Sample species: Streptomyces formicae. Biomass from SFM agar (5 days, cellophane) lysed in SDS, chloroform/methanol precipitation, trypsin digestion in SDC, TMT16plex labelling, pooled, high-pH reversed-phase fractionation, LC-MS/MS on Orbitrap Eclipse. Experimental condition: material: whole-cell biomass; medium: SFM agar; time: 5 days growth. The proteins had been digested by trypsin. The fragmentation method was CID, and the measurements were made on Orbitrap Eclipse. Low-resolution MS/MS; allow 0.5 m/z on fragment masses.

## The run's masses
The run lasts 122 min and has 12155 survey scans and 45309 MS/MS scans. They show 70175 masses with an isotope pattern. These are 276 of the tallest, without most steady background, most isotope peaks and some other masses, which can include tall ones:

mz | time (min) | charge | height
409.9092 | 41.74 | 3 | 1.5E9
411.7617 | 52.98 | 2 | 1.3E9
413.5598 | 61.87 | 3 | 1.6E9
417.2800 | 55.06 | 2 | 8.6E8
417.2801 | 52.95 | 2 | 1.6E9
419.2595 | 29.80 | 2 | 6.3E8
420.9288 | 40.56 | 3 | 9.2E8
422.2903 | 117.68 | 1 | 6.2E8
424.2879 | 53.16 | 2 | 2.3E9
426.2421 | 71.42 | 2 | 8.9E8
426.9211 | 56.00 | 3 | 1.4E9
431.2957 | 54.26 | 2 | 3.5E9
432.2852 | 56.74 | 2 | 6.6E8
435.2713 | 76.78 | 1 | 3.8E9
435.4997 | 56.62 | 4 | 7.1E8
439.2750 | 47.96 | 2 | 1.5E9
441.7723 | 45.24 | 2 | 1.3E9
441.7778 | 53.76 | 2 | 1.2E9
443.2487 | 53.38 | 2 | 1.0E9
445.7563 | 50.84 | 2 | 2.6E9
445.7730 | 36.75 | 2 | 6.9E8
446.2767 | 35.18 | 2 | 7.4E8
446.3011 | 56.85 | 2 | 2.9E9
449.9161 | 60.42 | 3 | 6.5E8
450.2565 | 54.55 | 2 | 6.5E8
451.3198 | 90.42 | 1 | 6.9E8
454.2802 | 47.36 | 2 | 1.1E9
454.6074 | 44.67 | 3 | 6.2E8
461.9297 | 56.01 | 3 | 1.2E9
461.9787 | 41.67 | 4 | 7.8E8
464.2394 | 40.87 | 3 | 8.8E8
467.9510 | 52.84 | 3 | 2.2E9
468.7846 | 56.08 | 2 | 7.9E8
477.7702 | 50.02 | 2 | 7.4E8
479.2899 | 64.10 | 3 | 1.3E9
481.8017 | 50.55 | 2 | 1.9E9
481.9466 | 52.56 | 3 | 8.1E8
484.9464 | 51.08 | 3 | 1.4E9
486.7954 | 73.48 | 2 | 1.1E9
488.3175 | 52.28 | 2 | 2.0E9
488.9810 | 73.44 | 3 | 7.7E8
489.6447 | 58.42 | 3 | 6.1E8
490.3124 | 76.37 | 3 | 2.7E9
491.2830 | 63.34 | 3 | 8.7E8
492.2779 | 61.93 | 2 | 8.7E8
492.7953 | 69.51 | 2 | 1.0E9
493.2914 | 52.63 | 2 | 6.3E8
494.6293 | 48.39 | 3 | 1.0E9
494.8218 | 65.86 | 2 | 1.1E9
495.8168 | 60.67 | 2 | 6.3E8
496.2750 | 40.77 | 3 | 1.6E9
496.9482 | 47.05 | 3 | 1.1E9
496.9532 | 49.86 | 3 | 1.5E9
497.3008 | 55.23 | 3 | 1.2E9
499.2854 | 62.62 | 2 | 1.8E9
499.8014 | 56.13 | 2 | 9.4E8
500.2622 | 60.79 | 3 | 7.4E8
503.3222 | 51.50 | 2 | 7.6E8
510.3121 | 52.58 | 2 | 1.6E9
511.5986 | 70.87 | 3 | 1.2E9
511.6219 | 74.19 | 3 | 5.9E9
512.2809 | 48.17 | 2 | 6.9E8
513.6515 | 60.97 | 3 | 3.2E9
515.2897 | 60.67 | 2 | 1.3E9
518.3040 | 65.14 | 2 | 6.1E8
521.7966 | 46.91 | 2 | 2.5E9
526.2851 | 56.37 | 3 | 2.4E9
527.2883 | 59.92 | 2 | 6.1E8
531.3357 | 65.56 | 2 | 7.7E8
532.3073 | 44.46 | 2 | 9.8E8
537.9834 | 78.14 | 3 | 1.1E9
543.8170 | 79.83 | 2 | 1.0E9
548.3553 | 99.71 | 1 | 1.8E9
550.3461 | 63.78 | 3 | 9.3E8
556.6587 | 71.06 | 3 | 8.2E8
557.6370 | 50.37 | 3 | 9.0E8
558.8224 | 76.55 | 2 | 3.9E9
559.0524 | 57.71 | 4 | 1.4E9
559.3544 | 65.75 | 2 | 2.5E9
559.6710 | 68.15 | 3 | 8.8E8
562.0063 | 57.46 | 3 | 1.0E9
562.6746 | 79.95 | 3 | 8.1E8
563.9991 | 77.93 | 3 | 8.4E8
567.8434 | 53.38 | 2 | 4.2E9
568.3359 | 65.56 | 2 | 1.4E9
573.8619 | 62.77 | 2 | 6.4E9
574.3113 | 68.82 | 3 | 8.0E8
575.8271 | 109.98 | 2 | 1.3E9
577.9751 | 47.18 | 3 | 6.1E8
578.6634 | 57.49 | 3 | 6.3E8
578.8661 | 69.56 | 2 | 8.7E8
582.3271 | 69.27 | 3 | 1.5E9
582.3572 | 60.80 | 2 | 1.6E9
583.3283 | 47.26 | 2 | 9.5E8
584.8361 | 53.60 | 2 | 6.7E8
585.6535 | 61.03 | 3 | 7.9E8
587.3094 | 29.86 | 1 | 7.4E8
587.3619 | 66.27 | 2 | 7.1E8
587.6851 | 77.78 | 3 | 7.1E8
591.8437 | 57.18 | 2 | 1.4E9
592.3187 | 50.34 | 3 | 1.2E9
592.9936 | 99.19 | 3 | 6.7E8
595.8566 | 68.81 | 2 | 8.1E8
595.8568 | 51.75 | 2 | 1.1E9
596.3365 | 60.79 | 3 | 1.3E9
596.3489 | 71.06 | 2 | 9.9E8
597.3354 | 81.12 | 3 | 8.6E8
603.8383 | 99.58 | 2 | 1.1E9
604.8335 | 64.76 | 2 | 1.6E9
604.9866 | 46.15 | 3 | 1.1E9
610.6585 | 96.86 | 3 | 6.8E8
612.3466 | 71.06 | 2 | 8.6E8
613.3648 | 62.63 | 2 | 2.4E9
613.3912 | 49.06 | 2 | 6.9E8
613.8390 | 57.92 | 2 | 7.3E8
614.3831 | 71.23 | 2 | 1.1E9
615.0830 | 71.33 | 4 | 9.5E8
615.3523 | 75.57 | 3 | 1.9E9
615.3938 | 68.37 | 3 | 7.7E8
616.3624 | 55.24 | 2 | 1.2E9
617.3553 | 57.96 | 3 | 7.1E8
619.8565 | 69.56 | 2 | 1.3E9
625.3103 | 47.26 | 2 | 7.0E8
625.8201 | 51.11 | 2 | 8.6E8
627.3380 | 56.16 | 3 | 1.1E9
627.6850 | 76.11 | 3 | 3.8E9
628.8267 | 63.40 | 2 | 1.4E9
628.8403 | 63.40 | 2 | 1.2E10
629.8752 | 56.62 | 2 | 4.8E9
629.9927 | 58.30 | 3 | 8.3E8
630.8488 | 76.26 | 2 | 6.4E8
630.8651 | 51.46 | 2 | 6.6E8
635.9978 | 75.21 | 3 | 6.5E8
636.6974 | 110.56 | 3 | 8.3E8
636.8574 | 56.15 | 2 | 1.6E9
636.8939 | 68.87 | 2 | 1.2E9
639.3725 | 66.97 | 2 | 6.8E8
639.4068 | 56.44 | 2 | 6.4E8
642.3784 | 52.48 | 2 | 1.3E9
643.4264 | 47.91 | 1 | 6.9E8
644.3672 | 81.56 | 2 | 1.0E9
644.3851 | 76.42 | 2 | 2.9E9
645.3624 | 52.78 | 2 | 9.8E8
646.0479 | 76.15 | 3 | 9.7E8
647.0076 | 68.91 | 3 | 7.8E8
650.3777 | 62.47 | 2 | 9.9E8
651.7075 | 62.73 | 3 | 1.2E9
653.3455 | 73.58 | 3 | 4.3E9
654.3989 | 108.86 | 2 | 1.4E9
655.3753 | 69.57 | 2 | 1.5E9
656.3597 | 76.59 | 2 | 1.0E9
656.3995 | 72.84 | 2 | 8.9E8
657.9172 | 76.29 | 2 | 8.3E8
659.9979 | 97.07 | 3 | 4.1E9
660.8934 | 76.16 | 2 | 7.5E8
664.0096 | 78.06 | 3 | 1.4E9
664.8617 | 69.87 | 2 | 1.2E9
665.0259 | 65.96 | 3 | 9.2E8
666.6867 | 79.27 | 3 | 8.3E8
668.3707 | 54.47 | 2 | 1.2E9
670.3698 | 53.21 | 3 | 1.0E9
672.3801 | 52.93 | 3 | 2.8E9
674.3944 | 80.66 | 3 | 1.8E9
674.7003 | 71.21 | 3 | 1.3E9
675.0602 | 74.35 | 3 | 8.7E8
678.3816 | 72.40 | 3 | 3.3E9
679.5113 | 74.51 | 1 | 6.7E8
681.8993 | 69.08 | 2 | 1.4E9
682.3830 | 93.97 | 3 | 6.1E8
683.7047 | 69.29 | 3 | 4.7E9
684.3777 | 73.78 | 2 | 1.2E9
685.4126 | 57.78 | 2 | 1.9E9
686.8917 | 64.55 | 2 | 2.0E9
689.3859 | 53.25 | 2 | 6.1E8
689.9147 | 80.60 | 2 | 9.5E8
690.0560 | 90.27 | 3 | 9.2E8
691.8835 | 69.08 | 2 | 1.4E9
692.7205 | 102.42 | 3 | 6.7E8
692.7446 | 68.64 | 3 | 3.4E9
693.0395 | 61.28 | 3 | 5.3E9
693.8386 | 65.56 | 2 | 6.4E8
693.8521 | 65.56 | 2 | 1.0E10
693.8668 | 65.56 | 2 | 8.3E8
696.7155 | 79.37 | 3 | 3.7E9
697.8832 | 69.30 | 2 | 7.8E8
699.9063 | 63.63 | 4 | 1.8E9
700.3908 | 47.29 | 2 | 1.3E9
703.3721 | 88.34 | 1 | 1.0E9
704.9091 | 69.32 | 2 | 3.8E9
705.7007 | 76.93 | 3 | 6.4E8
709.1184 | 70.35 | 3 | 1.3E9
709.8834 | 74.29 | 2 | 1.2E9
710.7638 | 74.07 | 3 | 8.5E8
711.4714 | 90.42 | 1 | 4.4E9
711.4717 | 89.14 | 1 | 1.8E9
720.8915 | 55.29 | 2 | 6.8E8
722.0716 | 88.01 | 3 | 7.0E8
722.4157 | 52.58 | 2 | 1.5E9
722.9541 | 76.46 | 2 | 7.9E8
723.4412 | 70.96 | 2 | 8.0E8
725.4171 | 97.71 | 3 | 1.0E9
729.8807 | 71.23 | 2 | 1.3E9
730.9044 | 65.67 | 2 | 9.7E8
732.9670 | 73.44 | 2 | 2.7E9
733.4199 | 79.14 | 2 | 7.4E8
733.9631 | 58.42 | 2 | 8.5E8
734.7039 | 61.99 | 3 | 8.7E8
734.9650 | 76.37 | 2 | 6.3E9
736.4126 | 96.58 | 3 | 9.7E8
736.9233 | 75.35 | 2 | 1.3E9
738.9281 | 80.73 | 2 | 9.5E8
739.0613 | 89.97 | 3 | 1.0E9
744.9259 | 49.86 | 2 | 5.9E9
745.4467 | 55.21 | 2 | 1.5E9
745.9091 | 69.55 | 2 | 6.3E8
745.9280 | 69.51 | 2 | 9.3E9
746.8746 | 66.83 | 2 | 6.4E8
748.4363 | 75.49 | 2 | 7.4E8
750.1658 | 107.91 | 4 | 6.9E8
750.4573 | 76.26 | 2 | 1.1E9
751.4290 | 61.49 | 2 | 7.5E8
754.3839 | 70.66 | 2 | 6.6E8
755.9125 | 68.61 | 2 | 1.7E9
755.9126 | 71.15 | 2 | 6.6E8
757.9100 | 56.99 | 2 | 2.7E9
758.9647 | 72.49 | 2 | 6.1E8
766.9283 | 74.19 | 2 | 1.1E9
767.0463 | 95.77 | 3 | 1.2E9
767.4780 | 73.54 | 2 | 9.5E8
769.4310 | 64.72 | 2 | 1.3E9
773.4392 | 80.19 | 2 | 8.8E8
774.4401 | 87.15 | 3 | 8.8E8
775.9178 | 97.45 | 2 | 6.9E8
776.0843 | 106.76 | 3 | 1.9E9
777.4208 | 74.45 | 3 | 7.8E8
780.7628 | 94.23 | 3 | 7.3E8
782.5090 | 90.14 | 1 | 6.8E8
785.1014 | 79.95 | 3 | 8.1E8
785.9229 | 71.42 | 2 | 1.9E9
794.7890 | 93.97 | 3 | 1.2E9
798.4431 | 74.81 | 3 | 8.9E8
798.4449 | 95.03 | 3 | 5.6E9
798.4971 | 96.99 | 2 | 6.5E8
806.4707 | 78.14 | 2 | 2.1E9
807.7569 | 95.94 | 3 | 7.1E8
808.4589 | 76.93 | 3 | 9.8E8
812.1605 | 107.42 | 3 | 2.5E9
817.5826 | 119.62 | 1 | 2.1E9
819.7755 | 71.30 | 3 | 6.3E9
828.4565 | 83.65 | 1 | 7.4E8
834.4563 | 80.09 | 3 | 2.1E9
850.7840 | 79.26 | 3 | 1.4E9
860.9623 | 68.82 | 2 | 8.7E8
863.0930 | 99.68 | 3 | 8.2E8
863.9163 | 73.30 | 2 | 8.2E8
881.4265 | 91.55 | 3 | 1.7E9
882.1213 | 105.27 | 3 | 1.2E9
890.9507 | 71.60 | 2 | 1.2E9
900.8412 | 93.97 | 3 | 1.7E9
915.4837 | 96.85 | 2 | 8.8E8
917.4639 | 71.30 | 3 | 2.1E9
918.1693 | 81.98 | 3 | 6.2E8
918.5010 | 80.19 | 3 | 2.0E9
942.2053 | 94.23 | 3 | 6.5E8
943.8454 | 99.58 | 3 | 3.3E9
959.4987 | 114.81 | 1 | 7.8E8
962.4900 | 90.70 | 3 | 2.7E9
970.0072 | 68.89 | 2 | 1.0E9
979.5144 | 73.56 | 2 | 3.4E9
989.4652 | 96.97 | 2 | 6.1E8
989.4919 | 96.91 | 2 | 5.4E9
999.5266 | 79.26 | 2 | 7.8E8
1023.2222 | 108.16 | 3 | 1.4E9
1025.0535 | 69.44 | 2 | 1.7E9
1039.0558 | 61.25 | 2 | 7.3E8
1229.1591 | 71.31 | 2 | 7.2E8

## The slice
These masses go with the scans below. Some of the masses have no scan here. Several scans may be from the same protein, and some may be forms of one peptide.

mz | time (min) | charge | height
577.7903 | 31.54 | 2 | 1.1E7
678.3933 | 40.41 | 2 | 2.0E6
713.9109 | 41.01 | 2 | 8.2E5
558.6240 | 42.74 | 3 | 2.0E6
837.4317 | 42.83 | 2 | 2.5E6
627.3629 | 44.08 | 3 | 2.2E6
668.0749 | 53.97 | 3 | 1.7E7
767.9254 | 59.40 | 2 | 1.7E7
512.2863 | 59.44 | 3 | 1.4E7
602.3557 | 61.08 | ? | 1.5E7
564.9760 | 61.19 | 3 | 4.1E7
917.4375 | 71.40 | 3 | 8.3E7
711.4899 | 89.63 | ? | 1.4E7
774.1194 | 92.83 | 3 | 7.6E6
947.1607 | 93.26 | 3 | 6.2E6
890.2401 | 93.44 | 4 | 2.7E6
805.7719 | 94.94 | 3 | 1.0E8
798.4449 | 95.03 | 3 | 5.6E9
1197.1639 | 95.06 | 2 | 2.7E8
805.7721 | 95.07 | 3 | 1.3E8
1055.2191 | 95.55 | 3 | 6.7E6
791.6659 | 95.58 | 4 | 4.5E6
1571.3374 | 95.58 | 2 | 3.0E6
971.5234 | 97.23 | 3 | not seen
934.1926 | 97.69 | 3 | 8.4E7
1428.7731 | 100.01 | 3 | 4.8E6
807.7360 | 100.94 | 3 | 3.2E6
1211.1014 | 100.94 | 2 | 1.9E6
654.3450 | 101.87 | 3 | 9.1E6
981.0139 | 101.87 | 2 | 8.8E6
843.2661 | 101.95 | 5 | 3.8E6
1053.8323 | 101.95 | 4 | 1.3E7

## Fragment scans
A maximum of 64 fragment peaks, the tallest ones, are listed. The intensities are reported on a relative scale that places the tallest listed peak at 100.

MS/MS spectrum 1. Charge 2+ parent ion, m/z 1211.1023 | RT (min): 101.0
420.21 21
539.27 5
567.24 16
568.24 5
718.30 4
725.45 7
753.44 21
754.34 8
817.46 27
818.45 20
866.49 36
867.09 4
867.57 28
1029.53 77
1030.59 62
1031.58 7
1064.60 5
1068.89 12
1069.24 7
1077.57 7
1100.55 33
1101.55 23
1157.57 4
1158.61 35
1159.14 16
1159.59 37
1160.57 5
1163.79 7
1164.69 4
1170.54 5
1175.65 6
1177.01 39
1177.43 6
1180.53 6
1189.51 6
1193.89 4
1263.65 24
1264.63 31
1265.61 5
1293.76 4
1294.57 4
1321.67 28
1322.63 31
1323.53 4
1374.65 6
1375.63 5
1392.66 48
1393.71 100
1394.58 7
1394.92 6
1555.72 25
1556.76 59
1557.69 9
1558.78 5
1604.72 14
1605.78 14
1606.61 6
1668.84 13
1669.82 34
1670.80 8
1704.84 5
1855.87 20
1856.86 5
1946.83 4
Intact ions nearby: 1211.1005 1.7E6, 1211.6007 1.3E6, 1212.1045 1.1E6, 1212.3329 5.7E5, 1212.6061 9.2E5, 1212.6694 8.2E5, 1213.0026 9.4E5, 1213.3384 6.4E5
Peptide: (+304.21)-DFWLYEYAPDVLETEAR, probability 99%
From: Transcriptional regulator, MerR family (KY5_7628, A0A291QMB1)
Ion assignments: 420.21 b1, 539.27 a2, 567.24 b2, 568.24 b2 M+1, 718.30 y6, 725.45 a3, 753.44 b3, 754.34 b3 M+1, 817.46 y7, 866.49 b4, 1029.53 y9 or b5, 1100.55 y10, 1101.55 y10 M+1, 1158.61 b6, 1263.65 y11, 1293.76 a7, 1321.67 b7, 1392.66 y12, 1555.72 y13, 1604.72 b10, 1605.78 b10 M+1, 1668.84 y14

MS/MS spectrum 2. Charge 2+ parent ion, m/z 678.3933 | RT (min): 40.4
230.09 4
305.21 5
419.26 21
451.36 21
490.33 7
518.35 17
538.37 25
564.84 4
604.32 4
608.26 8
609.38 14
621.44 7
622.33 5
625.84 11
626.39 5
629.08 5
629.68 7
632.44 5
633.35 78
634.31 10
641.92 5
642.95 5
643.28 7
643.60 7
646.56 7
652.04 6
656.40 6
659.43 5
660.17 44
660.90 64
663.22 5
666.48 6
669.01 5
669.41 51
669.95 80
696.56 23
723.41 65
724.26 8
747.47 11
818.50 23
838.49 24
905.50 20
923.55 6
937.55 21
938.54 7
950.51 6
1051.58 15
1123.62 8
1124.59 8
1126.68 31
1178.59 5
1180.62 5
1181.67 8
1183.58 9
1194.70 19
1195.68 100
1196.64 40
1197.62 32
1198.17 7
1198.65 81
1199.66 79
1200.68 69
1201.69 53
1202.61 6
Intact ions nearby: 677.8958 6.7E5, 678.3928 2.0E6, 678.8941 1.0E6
Peptide: (+304.21)-NVDNASK(+304.21), probability 99%
From: Phosphate-binding protein (KY5_3809, A0A291QBG6)
Ion assignments: 419.26 b1, 451.36 y1, 490.33 a2, 518.35 b2, 538.37 y2, 609.38 y3, 633.35 b3, 634.31 b3 M+1, 669.41 precursor-18^2, 723.41 y4, 724.26 y4 M+1, 747.47 b4, 818.50 b5, 838.49 y5, 905.50 b6, 937.55 y6, 938.54 y6 M+1

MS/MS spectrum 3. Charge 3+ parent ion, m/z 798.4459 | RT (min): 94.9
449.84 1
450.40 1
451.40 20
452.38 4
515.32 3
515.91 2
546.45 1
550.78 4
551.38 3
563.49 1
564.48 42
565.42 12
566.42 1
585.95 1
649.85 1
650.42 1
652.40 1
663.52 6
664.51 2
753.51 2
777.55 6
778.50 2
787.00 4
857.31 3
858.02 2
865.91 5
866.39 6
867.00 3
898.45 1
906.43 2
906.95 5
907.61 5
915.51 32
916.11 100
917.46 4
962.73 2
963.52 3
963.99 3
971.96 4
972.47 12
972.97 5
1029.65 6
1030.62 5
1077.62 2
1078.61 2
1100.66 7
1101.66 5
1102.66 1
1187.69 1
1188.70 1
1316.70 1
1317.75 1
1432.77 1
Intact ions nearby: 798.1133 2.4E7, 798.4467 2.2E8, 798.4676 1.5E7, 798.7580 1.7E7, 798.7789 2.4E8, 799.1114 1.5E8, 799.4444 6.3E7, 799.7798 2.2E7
Peptide: (+304.21)-SFLTYIASEDGQNVLK(+304.21), probability 99%
From: Phosphate-binding protein (KY5_3809, A0A291QBG6)
Ion assignments: 451.40 y1, 452.38 y1 M+1, 564.48 y2, 565.42 y2 M+1, 652.40 b3, 663.52 y3, 664.51 y3 M+1, 753.51 b4, 777.55 y4, 778.50 y4 M+1, 865.91 b13^2, 915.51 b14^2, 962.73 y6, 972.47 b15^2, 1029.65 b6, 1030.62 b6 M+1, 1077.62 y7, 1078.61 y7 M+1, 1100.66 b7, 1101.66 b7 M+1, 1187.69 b8, 1316.70 b9

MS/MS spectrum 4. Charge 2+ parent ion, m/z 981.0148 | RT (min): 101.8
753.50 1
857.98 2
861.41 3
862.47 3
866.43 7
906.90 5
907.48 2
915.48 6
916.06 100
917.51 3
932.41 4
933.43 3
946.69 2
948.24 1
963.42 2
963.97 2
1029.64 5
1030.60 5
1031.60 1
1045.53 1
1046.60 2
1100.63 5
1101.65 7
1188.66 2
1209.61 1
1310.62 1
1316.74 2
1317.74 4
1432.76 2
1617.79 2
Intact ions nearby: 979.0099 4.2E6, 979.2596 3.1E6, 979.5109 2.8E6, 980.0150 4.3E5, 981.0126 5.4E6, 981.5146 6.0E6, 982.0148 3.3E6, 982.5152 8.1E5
Against scan 3, the neutral mass is about 432.30 Da lighter. The peaks in common include that scan's b4, b6, b7 and b9.
Peptide: (+304.21)-SFLTYIASEDGQNVL, probability 90%
From: Phosphate-binding protein (KY5_3809, A0A291QBG6)
Ion assignments: 753.50 b4, 861.41 y8, 915.48 y9-17, 932.41 y9, 1029.64 b6, 1100.63 b7, 1316.74 b9

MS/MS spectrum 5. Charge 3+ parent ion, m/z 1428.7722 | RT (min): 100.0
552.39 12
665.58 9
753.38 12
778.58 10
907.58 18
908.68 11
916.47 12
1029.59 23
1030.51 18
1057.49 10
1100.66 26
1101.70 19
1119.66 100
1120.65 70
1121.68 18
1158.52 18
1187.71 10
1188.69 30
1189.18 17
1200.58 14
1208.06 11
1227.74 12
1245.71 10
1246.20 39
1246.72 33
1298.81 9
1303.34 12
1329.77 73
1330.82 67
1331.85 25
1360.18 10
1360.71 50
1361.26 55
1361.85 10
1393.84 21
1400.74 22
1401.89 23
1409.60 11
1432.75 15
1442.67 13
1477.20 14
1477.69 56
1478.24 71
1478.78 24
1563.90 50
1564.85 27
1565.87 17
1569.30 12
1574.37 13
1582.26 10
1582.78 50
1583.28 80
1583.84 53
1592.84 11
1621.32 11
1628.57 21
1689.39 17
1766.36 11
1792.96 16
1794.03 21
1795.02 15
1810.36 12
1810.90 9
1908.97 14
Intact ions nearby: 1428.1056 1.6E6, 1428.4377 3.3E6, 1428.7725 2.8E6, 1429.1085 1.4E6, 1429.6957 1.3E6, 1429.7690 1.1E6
Peptide: (+304.21)-SFLTYIASEDGQNVLK(+304.21)DN(+0.98)DYAPIPDEIITK(+304.21) isolated at M+1, probability 60% / (+304.21)-SFLTYIASEDGQN(+0.98)VLK(+304.21)DNDYAPIPDEIITK(+304.21) isolated at M+1, probability 20% / (+304.21)-SFLTYIASEDGQ(+0.98)NVLK(+304.21)DNDYAPIPDEIITK(+304.21) isolated at M+1, probability 5%
From: Phosphate-binding protein (KY5_3809, A0A291QBG6)
Ion assignments for the leading candidate: 552.39 y2, 665.58 y3 or y9^2, 753.38 b4, 778.58 y4, 907.58 y5, 908.68 y5 M+1, 916.47 b5, 1029.59 b6, 1030.51 b6 M+1, 1100.66 b7, 1101.70 b7 M+1, 1119.66 y7, 1120.65 y7 M+1, 1187.71 b8, 1227.74 y16^2, 1245.71 b17^2, 1303.34 b18^2, 1329.77 y9, 1330.82 y9 M+1, 1360.71 b19^2, 1400.74 y10, 1401.89 y10 M+1, 1442.67 b20^2, 1478.24 b21^2, 1563.90 y11, 1564.85 y11 M+1, 1583.28 b23^2, 1766.36 y26^2, 1794.03 y13, 1795.02 y13 M+1, 1810.36 b27^2, 1908.97 y14

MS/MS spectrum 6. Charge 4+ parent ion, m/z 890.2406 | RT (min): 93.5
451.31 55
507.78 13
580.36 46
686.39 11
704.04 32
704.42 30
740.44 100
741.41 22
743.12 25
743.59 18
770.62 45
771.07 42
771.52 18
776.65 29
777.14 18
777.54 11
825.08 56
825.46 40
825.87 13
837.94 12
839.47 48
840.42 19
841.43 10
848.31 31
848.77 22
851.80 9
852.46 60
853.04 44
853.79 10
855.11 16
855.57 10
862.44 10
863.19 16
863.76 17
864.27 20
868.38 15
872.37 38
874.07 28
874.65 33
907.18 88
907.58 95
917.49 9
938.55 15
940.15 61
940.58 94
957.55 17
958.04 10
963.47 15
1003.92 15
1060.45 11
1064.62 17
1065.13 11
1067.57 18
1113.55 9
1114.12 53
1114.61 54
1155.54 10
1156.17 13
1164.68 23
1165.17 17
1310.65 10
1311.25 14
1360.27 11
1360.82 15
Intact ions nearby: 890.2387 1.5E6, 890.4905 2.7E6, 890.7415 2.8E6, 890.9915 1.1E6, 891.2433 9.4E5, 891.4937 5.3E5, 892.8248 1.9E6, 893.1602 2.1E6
Peptide: (+304.21)-NYK(+304.21)PTAEGAYPITLVTYEVVC(+57.02)EK(+304.21), probability 99%
From: Phosphate-binding protein (KY5_3809, A0A291QBG6)
Ion assignments: 451.31 y1, 507.78 b3^2, 580.36 y2, 740.44 y3, 741.41 y3 M+1, 771.07 b9^2, 839.47 y4, 840.42 y4 M+1, 852.46 b10^2, 938.55 y5, 957.55 b12^2, 1064.62 b14^2 or y16-18^2, 1067.57 y6, 1114.61 b15^2, 1164.68 b16^2 or y18-18^2, 1310.65 b18^2, 1360.27 b19^2

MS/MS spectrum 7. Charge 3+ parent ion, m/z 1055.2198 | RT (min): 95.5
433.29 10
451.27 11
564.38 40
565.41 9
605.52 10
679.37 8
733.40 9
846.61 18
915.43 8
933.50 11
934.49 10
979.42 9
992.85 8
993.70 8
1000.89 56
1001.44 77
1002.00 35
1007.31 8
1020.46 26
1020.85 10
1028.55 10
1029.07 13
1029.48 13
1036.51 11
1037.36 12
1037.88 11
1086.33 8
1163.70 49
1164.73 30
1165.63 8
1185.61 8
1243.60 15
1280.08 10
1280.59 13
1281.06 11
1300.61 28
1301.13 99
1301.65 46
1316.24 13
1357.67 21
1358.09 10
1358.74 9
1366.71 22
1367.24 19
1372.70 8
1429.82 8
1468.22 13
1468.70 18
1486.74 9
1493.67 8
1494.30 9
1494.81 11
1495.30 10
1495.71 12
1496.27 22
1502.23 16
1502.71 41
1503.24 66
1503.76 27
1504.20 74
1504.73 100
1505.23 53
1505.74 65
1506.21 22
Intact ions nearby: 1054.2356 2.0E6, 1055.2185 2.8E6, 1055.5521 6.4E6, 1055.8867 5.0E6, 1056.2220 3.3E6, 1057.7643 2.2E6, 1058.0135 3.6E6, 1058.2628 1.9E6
Peptide: (+304.21)-QTAGAISYFELSYAGDGINTVDLK(+304.21) plus a sodium ion in place of a proton (+21.982 Da), site not determined, probability 90%
From: Phosphate-binding protein (KY5_3809, A0A291QBG6)
Ion assignments: 433.29 b1, 451.27 y1, 564.38 y2, 565.41 y2 M+1, 605.52 b3, 679.37 y3, 733.40 b5, 846.61 b6, 915.43 b7-18, 933.50 b7, 993.70 y6, 1001.44 b16^2, 1020.46 b17-18^2, 1029.48 b17^2, 1086.33 b18^2, 1163.70 y8, 1164.73 y8 M+1, 1243.60 b9, 1280.59 y21^2, 1300.61 y9 or b22^2, 1357.67 y10, 1372.70 b10, 1468.70 b11-17

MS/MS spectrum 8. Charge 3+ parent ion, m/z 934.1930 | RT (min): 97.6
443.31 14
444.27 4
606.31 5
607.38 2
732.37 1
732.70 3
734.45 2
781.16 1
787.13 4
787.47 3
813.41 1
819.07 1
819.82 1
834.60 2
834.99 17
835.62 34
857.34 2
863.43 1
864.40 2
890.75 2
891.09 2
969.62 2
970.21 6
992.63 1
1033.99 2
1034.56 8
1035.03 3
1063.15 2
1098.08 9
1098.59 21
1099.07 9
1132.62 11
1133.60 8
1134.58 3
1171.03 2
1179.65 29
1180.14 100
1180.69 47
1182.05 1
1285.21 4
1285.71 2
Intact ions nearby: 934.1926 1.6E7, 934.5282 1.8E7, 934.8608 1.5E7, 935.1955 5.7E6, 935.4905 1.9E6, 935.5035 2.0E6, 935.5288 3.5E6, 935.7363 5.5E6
Peptide: (+304.21)-DLALELNYK(+304.21)PTAEGAYPITL, probability 90%
From: Phosphate-binding protein (KY5_3809, A0A291QBG6)
Ion assignments: 443.31 y4, 444.27 y4 M+1, 606.31 y5, 607.38 y5 M+1, 834.99 b9^2, 1098.59 b15^2, 1132.62 y11, 1133.60 y11 M+1, 1180.14 b16^2, 1285.21 b18^2

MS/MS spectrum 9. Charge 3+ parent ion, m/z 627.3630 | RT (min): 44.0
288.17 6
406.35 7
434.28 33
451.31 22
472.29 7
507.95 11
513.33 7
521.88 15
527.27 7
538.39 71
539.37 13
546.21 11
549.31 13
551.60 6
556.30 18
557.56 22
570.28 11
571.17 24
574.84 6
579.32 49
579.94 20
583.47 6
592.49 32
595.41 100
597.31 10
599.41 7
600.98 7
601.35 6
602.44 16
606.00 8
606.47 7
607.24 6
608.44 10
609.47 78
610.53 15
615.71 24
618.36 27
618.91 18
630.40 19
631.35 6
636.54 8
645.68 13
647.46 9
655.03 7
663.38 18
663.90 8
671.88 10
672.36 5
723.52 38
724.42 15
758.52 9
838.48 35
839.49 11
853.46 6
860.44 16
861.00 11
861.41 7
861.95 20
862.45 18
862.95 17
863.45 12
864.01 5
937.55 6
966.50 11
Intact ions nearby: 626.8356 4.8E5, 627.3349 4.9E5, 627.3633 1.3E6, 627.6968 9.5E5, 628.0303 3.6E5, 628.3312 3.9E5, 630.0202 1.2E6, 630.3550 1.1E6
Relative to scan 2, this peptide measures about 524.30 Da heavier. Shared peaks include scan 2's y1, y2, y3, y4, y5 and y6.
Peptide: EPVK(+304.21)ANVDNASK(+304.21), probability 99%
From: Phosphate-binding protein (KY5_3809, A0A291QBG6)
Ion assignments: 434.28 y1-17, 451.31 y1, 472.29 b6^2, 521.88 b7^2, 538.39 y2, 539.37 y2 M+1, 579.32 b8^2, 609.47 y3, 610.53 y3 M+1, 636.54 b9^2, 671.88 b10^2, 723.52 y4, 724.42 y4 M+1, 758.52 b4, 838.48 y5, 839.49 y5 M+1, 937.55 y6

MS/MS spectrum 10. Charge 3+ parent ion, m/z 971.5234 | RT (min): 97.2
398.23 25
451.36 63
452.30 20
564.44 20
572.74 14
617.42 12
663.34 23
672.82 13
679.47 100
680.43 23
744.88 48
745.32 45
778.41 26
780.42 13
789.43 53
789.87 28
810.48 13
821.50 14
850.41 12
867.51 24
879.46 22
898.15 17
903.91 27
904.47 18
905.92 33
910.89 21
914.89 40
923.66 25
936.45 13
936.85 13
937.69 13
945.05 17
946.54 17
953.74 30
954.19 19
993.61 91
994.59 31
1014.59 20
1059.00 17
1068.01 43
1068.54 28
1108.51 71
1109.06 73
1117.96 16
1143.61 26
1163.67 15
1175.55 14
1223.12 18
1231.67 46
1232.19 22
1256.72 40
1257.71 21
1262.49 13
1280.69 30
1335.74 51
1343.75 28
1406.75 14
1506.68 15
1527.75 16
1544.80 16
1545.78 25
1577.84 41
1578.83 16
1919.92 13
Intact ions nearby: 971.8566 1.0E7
Relative to scan 7, this peptide measures about 251.09 Da lighter. The peaks in common include that scan's y1, y2, y3, y6 and y8. Moved by the same mass, divided by the ion's charge: scan 7's b17^2 to 903.91 (b15^2 here).
Peptide: (+304.21)-AGAISYFELSYAGDGINTVDLK(+304.21), probability 99%
From: Phosphate-binding protein (KY5_3809, A0A291QBG6)
Ion assignments: 451.36 y1, 452.30 y1 M+1, 564.44 y2, 617.42 b4, 679.47 y3, 680.43 y3 M+1, 744.88 b11-18^2, 778.41 y4, 780.42 b12-18^2, 789.43 b12^2, 867.51 b6, 879.46 y5, 903.91 b15^2, 993.61 y6, 994.59 y6 M+1, 1014.59 b7, 1068.01 b18^2, 1108.51 b19-18^2, 1117.96 b19^2, 1143.61 b8, 1163.67 y8, 1175.55 b20^2, 1231.67 b21^2, 1256.72 b9, 1257.71 b9 M+1, 1335.74 y10, 1343.75 b10, 1406.75 y11, 1506.68 b11, 1577.84 b12, 1578.83 b12 M+1, 1919.92 b16

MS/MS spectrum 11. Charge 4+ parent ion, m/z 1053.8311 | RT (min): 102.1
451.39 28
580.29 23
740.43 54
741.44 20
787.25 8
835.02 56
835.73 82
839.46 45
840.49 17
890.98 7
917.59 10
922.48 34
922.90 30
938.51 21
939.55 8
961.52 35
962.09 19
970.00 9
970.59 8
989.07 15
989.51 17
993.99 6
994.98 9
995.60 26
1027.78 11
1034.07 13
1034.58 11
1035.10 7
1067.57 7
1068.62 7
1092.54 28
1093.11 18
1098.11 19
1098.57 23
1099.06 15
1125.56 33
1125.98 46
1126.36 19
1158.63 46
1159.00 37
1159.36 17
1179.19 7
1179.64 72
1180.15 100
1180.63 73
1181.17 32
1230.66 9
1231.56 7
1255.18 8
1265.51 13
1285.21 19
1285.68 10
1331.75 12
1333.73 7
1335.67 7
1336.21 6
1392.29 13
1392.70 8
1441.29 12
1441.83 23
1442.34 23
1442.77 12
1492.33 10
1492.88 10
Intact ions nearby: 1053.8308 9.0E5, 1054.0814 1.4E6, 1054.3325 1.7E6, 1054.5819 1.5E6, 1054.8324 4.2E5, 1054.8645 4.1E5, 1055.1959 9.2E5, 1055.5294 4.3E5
Relative to scan 6, the neutral mass is about 654.36 Da heavier. The peaks in common include scan 6's y1, y2, y3, y4, y5 and y6. Shifted by that mass, divided by the ion's charge: scan 6's b3^2 to 835.02 (b9^2 here), b9^2 to 1098.57 (b15^2 here), b10^2 to 1179.64 (b16^2 here), b12^2 to 1285.21 (b18^2 here).
Peptide: (+304.21)-DLALELNYK(+304.21)PTAEGAYPITLVTYEVVC(+57.02)EK(+304.21), probability 99%
From: Phosphate-binding protein (KY5_3809, A0A291QBG6)
Ion assignments: 451.39 y1, 580.29 y2, 740.43 y3, 741.44 y3 M+1, 835.02 b9^2, 839.46 y4, 840.49 y4 M+1, 938.51 y5, 939.55 y5 M+1, 1034.07 b13^2, 1067.57 y6, 1098.57 b15^2, 1179.64 b16^2, 1230.66 y7, 1231.56 y7 M+1, 1285.21 b18^2, 1331.75 y8, 1335.67 b19^2, 1441.29 b21^2, 1492.33 b22^2

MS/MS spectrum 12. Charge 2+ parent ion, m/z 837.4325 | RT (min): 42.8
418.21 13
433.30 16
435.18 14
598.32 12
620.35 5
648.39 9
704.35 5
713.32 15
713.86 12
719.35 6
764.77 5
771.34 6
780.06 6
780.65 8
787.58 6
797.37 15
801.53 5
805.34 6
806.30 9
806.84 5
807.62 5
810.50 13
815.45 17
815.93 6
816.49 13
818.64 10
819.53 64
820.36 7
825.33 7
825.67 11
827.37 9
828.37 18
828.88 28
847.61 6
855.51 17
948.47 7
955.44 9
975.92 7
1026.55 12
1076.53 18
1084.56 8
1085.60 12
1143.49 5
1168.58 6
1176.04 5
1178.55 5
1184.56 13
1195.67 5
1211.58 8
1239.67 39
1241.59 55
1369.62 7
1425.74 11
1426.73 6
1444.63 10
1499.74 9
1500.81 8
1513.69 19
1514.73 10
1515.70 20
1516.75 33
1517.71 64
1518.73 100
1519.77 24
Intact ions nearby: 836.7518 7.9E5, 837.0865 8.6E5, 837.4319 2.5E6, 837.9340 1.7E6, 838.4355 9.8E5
Peptide: (+304.21)-QGGTAQTQYPYR, probability 99%
From: Secreted protein (KY5_7760c, A0A291QMJ3)
Ion assignments: 418.21 y3-17, 433.30 b1, 435.18 y3, 598.32 y4, 620.35 a4, 648.39 b4, 719.35 b5, 827.37 y6, 828.37 precursor-18^2, 847.61 b6, 948.47 b7, 955.44 y7, 1026.55 y8, 1076.53 b8, 1184.56 y10, 1239.67 b9, 1241.59 y11, 1499.74 b11, 1500.81 b11 M+1

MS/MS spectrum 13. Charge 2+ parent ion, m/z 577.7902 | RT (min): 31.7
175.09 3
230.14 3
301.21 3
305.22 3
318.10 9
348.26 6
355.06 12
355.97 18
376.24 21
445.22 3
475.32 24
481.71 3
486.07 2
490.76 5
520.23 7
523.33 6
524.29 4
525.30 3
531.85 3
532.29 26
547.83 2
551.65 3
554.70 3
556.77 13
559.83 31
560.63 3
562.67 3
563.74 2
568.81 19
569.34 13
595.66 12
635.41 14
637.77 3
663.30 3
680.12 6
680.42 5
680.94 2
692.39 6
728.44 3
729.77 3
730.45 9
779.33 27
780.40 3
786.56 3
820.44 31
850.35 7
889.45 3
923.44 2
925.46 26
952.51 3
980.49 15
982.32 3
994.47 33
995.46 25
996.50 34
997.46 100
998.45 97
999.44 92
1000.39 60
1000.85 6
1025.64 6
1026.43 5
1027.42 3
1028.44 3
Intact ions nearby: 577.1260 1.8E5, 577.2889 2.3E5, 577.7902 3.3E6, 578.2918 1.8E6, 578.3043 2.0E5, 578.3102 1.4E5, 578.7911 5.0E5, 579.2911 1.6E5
Peptide: (+304.21)-AVC(+57.02)GQC(+57.02)R, probability 99%
From: Formaldehyde dehydrogenase MscR, NAD/mycothiol-dependent / S-nitrosomycothiol reductase MscR (KY5_7790, A0A291QMM6)
Ion assignments: 175.09 y1, 318.10 y2-17, 348.26 a1, 376.24 b1, 445.22 y3-18, 475.32 b2, 520.23 y4, 568.81 precursor-18^2, 635.41 b3, 663.30 y5-17, 692.39 b4, 779.33 y6, 780.40 y6 M+1, 820.44 b5, 952.51 a6, 980.49 b6

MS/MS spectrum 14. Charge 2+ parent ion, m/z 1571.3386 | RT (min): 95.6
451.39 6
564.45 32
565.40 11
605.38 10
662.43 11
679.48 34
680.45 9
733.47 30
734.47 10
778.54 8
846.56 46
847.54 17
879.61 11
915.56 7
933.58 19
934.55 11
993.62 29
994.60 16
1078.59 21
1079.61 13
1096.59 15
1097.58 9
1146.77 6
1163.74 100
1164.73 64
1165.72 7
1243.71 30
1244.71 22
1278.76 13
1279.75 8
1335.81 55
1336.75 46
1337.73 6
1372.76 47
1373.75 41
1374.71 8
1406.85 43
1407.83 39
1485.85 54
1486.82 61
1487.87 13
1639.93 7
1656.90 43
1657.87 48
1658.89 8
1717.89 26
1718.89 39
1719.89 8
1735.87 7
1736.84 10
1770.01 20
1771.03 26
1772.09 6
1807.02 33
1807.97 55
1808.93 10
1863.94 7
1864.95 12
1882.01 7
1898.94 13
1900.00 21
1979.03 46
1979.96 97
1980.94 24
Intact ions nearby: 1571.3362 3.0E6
Relative to scan 7, the neutral mass is about 21.97 Da lighter. The peaks in common include that scan's b7, b9, b10, y1, y2, y3, y6 and y8. Moved by the same mass: that scan's y10 to 1335.81.
Peptide: (+304.21)-QTAGAISYFELSYAGDGINTVDLK(+304.21), probability 99%
From: Phosphate-binding protein (KY5_3809, A0A291QBG6)
Ion assignments: 451.39 y1, 564.45 y2, 565.40 y2 M+1, 605.38 b3, 662.43 b4, 679.48 y3, 680.45 y3 M+1, 733.47 b5, 734.47 b5 M+1, 778.54 y4, 846.56 b6, 847.54 b6 M+1, 879.61 y5, 915.56 b7-18, 933.58 b7, 934.55 b7 M+1, 993.62 y6, 994.60 y6 M+1, 1078.59 b8-18, 1096.59 b8, 1097.58 b8 M+1, 1146.77 y8-17, 1163.74 y8, 1164.73 y8 M+1, 1243.71 b9, 1244.71 b9 M+1, 1278.76 y9, 1279.75 y9 M+1, 1335.81 y10, 1336.75 y10 M+1, 1372.76 b10, 1373.75 b10 M+1, 1406.85 y11, 1407.83 y11 M+1, 1485.85 b11, 1486.82 b11 M+1, 1639.93 y13-17, 1656.90 y13, 1657.87 y13 M+1, 1717.89 b13-18, 1718.89 b13-17, 1719.89 b13-17 M+1, 1735.87 b13, 1736.84 b13 M+1, 1770.01 y14, 1771.03 y14 M+1, 1807.02 b14, 1863.94 b15, 1882.01 y15-17, 1898.94 y15, 1979.03 b16

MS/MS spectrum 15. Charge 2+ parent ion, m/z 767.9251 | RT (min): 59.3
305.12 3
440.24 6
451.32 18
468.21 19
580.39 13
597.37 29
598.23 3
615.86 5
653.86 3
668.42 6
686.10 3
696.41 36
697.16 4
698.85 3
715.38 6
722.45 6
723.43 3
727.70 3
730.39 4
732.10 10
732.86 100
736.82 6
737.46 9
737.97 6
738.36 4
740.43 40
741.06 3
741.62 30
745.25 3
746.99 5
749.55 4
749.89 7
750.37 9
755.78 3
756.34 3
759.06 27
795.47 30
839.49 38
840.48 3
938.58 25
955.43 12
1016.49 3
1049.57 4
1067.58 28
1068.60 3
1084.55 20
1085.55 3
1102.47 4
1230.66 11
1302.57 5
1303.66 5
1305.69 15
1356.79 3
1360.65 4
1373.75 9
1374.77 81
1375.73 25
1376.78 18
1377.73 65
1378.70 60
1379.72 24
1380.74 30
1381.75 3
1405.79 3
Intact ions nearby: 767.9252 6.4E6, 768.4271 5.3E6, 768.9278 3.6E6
Compared with scan 6, the neutral mass is about 2023.10 Da lighter. Shared peaks include scan 6's y1, y2, y3, y4, y5 and y6.
Peptide: (+304.21)-YEVVC(+57.02)EK(+304.21), probability 99%
From: Phosphate-binding protein (KY5_3809, A0A291QBG6)
Ion assignments: 440.24 a1, 451.32 y1, 468.21 b1, 580.39 y2, 597.37 b2, 598.23 b2 M+1, 668.42 a3, 696.41 b3, 722.45 y3-18, 740.43 y3, 759.06 precursor-18^2, 795.47 b4, 839.49 y4, 840.48 y4 M+1, 938.58 y5, 955.43 b5, 1049.57 y6-18, 1067.58 y6, 1068.60 y6 M+1, 1084.55 b6, 1085.55 b6 M+1

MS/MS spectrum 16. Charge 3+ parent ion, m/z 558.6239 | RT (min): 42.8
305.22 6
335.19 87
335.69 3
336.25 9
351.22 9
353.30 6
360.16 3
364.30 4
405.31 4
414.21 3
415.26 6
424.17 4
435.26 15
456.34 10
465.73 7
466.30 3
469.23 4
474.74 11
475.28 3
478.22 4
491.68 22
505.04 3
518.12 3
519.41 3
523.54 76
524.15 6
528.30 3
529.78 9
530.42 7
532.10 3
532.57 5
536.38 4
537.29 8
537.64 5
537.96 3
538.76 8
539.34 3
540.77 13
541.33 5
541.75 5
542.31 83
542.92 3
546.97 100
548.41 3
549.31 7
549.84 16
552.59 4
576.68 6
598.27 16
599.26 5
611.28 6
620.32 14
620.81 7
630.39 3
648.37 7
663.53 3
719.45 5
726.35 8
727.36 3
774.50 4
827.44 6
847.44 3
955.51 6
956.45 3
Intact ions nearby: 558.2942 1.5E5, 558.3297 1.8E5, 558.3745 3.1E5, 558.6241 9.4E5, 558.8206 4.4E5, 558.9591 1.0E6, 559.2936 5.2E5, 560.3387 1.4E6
Same neutral mass as scan 12, in a different charge state and at about the same time. Shared peaks include scan 12's b4, b5, b6, y3, y4, y6 and y7.
Peptide: (+304.21)-QGGTAQTQYPYR, probability 99%
From: Secreted protein (KY5_7760c, A0A291QMJ3)
Ion assignments: 414.21 y6^2, 435.26 y3, 474.74 b7^2, 478.22 y7^2, 529.78 b8-18^2, 598.27 y4, 599.26 y4 M+1, 620.32 b9^2 or a4, 630.39 b4-18, 648.37 b4, 719.45 b5, 726.35 y5, 727.36 y5 M+1, 827.44 y6, 847.44 b6, 955.51 y7, 956.45 y7 M+1

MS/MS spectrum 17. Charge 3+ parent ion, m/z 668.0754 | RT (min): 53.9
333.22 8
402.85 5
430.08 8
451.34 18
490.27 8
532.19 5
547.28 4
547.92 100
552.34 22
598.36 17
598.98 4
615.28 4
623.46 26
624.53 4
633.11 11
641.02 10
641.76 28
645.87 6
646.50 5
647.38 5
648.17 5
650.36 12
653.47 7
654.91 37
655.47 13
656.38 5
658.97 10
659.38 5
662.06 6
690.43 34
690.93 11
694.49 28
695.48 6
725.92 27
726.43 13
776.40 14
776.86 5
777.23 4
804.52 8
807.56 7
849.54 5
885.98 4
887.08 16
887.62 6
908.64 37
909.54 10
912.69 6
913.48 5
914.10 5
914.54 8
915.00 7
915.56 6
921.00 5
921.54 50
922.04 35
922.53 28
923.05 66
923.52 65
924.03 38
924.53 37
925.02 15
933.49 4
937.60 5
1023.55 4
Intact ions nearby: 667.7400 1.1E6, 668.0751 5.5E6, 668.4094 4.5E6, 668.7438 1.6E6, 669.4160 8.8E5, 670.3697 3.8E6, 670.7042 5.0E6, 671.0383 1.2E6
Peptide: (+304.21)-GNK(+304.21)ADTLAATK(+304.21), probability 99%
From: Phosphate-binding protein (KY5_3809, A0A291QBG6)
Ion assignments: 451.34 y1, 490.27 b4^2, 547.92 y8^2 or b5^2, 552.34 y2, 598.36 b6^2, 623.46 y3, 624.53 y3 M+1, 654.91 b7^2, 690.43 b8^2, 694.49 y4, 695.48 y4 M+1, 725.92 b9^2, 776.40 b10^2, 807.56 y5, 908.64 y6 or b3, 1023.55 y7

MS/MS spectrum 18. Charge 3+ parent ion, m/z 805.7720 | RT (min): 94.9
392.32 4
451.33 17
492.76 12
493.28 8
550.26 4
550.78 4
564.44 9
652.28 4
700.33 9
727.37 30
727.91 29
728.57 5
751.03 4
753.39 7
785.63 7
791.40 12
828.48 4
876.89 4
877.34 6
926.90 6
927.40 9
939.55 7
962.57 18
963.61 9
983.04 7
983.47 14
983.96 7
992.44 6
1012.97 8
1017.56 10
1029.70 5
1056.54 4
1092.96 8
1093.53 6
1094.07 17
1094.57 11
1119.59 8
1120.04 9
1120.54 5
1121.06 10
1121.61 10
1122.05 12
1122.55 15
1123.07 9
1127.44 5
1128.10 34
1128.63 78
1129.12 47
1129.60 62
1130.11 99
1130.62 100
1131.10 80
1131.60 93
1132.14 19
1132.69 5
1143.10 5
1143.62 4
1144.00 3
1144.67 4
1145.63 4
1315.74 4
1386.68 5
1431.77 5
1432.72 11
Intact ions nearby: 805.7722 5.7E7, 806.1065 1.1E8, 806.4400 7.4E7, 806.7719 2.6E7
Peptide: no reliable match

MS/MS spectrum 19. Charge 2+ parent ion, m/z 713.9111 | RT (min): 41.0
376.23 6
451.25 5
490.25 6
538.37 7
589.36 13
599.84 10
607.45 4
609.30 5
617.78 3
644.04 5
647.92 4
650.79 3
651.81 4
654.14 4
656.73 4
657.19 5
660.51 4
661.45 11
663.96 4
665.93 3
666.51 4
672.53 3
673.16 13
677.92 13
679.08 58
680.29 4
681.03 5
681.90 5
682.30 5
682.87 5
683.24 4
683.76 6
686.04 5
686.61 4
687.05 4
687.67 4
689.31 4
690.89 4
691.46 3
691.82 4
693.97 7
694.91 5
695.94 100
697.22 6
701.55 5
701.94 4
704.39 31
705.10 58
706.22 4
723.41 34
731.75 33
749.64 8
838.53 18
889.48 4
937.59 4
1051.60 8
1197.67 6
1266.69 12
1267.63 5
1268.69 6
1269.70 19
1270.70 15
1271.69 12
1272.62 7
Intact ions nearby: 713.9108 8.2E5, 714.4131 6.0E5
Against scan 2, the neutral mass is about 71.04 Da heavier. The peaks in common include scan 2's y1, y2, y3, y4, y5 and y6. Moved by the same mass: scan 2's b1 to 490.25 (b2 here), b2 to 589.36 (b3 here), b3 to 704.39 (b4 here), b5 to 889.48 (b6 here).
Peptide: (+304.21)-ANVDNASK(+304.21), probability 99%
From: Phosphate-binding protein (KY5_3809, A0A291QBG6)
Ion assignments: 376.23 b1, 451.25 y1, 490.25 b2, 538.37 y2, 589.36 b3, 609.30 y3, 704.39 b4, 705.10 precursor-18^2, 723.41 y4, 838.53 y5, 889.48 b6, 937.59 y6, 1051.60 y7

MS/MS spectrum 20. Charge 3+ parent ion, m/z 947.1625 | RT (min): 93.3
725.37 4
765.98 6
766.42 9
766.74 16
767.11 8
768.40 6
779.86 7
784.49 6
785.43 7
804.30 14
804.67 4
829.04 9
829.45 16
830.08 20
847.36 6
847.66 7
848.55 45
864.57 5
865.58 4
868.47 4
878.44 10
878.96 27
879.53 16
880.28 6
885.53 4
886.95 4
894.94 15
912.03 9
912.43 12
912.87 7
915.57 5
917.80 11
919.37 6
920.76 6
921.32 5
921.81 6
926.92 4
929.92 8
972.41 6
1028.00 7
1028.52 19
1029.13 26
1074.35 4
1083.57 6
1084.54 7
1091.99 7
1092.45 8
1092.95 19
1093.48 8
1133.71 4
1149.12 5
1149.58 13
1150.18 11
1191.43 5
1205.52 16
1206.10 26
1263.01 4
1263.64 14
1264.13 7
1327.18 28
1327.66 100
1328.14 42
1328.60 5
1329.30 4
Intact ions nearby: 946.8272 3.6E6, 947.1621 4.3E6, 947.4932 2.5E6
Peptide: no peptide assigned

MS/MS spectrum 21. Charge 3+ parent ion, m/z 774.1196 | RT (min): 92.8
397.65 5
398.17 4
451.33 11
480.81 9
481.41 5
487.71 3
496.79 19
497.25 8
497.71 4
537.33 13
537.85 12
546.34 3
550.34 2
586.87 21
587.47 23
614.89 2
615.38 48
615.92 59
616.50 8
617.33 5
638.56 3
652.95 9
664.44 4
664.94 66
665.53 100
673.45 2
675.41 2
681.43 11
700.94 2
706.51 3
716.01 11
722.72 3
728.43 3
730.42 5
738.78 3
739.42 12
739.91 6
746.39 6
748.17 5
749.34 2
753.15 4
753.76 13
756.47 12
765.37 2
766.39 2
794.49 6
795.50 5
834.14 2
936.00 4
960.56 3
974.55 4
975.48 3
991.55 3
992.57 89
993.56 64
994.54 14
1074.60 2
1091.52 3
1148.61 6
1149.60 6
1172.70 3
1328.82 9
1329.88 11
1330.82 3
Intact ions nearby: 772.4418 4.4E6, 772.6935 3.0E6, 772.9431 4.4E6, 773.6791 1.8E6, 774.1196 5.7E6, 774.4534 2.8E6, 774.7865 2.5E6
Peptide: (+304.21)-DLAGTVVLVGVPTPDMK(+304.21), probability 90%
From: Formaldehyde dehydrogenase MscR, NAD/mycothiol-dependent / S-nitrosomycothiol reductase MscR (KY5_7790, A0A291QMM6)
Ion assignments: 451.33 y1, 480.81 b7^2, 496.79 y6^2, 537.33 b8^2, 546.34 y7^2, 586.87 b9^2, 615.38 b10^2, 664.94 b11^2, 730.42 y11^2, 794.49 y4, 960.56 b7, 974.55 y6-18, 992.57 y6, 993.56 y6 M+1, 1074.60 y7-17, 1091.52 y7, 1148.61 y8, 1172.70 b9, 1328.82 b11

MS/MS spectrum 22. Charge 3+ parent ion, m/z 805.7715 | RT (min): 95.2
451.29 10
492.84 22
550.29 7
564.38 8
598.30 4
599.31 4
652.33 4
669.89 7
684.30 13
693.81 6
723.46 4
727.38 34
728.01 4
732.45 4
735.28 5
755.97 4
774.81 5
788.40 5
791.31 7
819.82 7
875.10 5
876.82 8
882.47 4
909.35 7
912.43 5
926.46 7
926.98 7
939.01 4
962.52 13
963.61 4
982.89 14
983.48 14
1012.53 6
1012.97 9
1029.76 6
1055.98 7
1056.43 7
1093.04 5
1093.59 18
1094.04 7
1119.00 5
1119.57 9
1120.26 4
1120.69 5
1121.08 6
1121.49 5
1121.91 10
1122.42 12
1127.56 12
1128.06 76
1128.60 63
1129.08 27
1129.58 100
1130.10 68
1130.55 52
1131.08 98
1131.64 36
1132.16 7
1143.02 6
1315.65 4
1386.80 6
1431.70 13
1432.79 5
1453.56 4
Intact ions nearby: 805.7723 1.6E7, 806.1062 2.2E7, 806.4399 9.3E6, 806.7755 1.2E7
Peptide: (+304.21)-SFLTYIASEDGQNVLK(+304.21) with a sodium ion in place of a proton (+21.982 Da) (unlocalised), probability 40%
From: Phosphate-binding protein (KY5_3809, A0A291QBG6), if the peptide is right
Ion assignments: 451.29 y1, 564.38 y2, 652.33 b3, 669.89 b9^2, 693.81 y10^2, 727.38 b10^2, 755.97 b11^2, 876.82 b13^2, 882.47 y13^2, 926.46 b14^2, 939.01 y14^2, 962.52 y6, 963.61 y6 M+1, 983.48 b15^2, 1012.97 y15^2, 1029.76 b6, 1315.65 y9, 1386.80 y10, 1453.56 b10

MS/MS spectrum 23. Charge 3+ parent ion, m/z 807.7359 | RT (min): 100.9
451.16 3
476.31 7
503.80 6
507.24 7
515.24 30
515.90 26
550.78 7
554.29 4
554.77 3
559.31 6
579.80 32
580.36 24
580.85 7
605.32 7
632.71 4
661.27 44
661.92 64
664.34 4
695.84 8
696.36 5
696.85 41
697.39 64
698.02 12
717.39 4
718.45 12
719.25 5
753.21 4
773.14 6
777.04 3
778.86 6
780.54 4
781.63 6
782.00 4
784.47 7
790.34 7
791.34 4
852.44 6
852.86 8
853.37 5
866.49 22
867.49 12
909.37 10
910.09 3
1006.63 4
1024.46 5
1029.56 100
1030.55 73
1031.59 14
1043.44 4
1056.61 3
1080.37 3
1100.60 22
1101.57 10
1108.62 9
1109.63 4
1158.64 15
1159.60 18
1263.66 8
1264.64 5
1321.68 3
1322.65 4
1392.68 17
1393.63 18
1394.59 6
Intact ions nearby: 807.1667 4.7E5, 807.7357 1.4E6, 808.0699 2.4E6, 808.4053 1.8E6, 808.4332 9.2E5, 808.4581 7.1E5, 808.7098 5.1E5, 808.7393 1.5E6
Same neutral mass as scan 1, in a different charge state and at about the same time. Recurring here: scan 1's b4, b6, b7, y6, y10 and y11.
Peptide: (+304.21)-DFWLYEYAPDVLETEAR, probability 99%
From: Transcriptional regulator, MerR family (KY5_7628, A0A291QMB1)
Ion assignments: 476.31 y4, 515.24 y9^2, 550.78 y10^2, 579.80 b6^2, 605.32 y5, 661.27 b7^2, 696.85 y12^2 or b8^2, 718.45 y6, 719.25 y6 M+1, 852.86 b11^2, 866.49 b4, 867.49 b4 M+1, 909.37 b12^2, 1029.56 y9 or b5, 1100.60 y10, 1101.57 y10 M+1, 1158.64 b6, 1263.66 y11, 1264.64 y11 M+1, 1321.68 b7, 1392.68 y12 or b8

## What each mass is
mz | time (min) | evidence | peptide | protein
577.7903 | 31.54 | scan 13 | (+304.21)-AVC(+57.02)GQC(+57.02)R | Formaldehyde dehydrogenase MscR, NAD/mycothiol-dependent / S-nitrosomycothiol reductase MscR (A0A291QMM6)
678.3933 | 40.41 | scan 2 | (+304.21)-NVDNASK(+304.21) | Phosphate-binding protein (A0A291QBG6)
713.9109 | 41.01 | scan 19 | (+304.21)-ANVDNASK(+304.21) | Phosphate-binding protein (A0A291QBG6)
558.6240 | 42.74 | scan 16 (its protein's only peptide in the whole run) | (+304.21)-QGGTAQTQYPYR | Secreted protein (A0A291QMJ3) (rests on one peptide)
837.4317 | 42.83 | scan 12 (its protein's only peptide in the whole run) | (+304.21)-QGGTAQTQYPYR | Secreted protein (A0A291QMJ3) (rests on one peptide)
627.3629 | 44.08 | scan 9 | EPVK(+304.21)ANVDNASK(+304.21) | Phosphate-binding protein (A0A291QBG6)
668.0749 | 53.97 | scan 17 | (+304.21)-GNK(+304.21)ADTLAATK(+304.21) | Phosphate-binding protein (A0A291QBG6)
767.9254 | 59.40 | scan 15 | (+304.21)-YEVVC(+57.02)EK(+304.21) | Phosphate-binding protein (A0A291QBG6)
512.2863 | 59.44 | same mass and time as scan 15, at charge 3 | (+304.21)-YEVVC(+57.02)EK(+304.21) | Phosphate-binding protein (A0A291QBG6)
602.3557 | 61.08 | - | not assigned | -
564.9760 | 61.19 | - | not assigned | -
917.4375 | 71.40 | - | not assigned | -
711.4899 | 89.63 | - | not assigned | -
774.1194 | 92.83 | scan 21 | (+304.21)-DLAGTVVLVGVPTPDMK(+304.21) | Formaldehyde dehydrogenase MscR, NAD/mycothiol-dependent / S-nitrosomycothiol reductase MscR (A0A291QMM6)
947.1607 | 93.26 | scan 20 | not assigned | -
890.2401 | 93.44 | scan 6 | (+304.21)-NYK(+304.21)PTAEGAYPITLVTYEVVC(+57.02)EK(+304.21) | Phosphate-binding protein (A0A291QBG6)
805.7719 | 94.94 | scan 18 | not assigned | -
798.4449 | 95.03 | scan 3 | (+304.21)-SFLTYIASEDGQNVLK(+304.21) | Phosphate-binding protein (A0A291QBG6)
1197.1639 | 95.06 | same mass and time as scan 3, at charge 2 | (+304.21)-SFLTYIASEDGQNVLK(+304.21) | Phosphate-binding protein (A0A291QBG6)
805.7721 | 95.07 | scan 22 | (+304.21)-SFLTYIASEDGQNVLK(+304.21) with a sodium ion in place of a proton (+21.982 Da) (unlocalised) (only a guess) | Phosphate-binding protein (A0A291QBG6), if the peptide is right
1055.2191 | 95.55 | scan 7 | (+304.21)-QTAGAISYFELSYAGDGINTVDLK(+304.21) + a sodium ion in place of a proton (+21.982 Da) (site open) | Phosphate-binding protein (A0A291QBG6)
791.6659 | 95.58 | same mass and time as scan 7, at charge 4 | (+304.21)-QTAGAISYFELSYAGDGINTVDLK(+304.21), carrying a sodium ion in place of a proton (+21.982 Da) at an undetermined site | Phosphate-binding protein (A0A291QBG6)
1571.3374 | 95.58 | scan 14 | (+304.21)-QTAGAISYFELSYAGDGINTVDLK(+304.21) | Phosphate-binding protein (A0A291QBG6)
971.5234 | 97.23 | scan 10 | (+304.21)-AGAISYFELSYAGDGINTVDLK(+304.21) | Phosphate-binding protein (A0A291QBG6)
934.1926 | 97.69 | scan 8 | (+304.21)-DLALELNYK(+304.21)PTAEGAYPITL | Phosphate-binding protein (A0A291QBG6)
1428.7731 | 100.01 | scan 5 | (+304.21)-SFLTYIASEDGQNVLK(+304.21)DN(+0.98)DYAPIPDEIITK(+304.21) isolated at M+1 (uncertain) | Phosphate-binding protein (A0A291QBG6)
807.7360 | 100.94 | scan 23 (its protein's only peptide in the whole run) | (+304.21)-DFWLYEYAPDVLETEAR | Transcriptional regulator, MerR family (A0A291QMB1) (rests on one peptide)
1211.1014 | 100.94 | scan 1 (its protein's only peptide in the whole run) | (+304.21)-DFWLYEYAPDVLETEAR | Transcriptional regulator, MerR family (A0A291QMB1) (rests on one peptide)
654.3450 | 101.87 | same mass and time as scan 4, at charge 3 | (+304.21)-SFLTYIASEDGQNVL | Phosphate-binding protein (A0A291QBG6)
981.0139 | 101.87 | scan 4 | (+304.21)-SFLTYIASEDGQNVL | Phosphate-binding protein (A0A291QBG6)
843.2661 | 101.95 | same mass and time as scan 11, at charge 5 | (+304.21)-DLALELNYK(+304.21)PTAEGAYPITLVTYEVVC(+57.02)EK(+304.21) | Phosphate-binding protein (A0A291QBG6)
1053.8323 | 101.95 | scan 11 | (+304.21)-DLALELNYK(+304.21)PTAEGAYPITLVTYEVVC(+57.02)EK(+304.21) | Phosphate-binding protein (A0A291QBG6)

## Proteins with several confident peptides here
- Scans 2, 3, 4, 5, 6, 7, 8, 9, 10, 11, 14, 15, 17 and 19: 13 peptides of Phosphate-binding protein (KY5_3809, A0A291QBG6). These scans cover residues 244-267, 272-283 and 296-365 of its 374 residues. Scan 22 may belong here too.
- Scans 13 and 21: 2 peptides of Formaldehyde dehydrogenase MscR, NAD/mycothiol-dependent / S-nitrosomycothiol reductase MscR (KY5_7790, A0A291QMM6). These scans cover residues 91-97 and 270-286 of its 361 residues.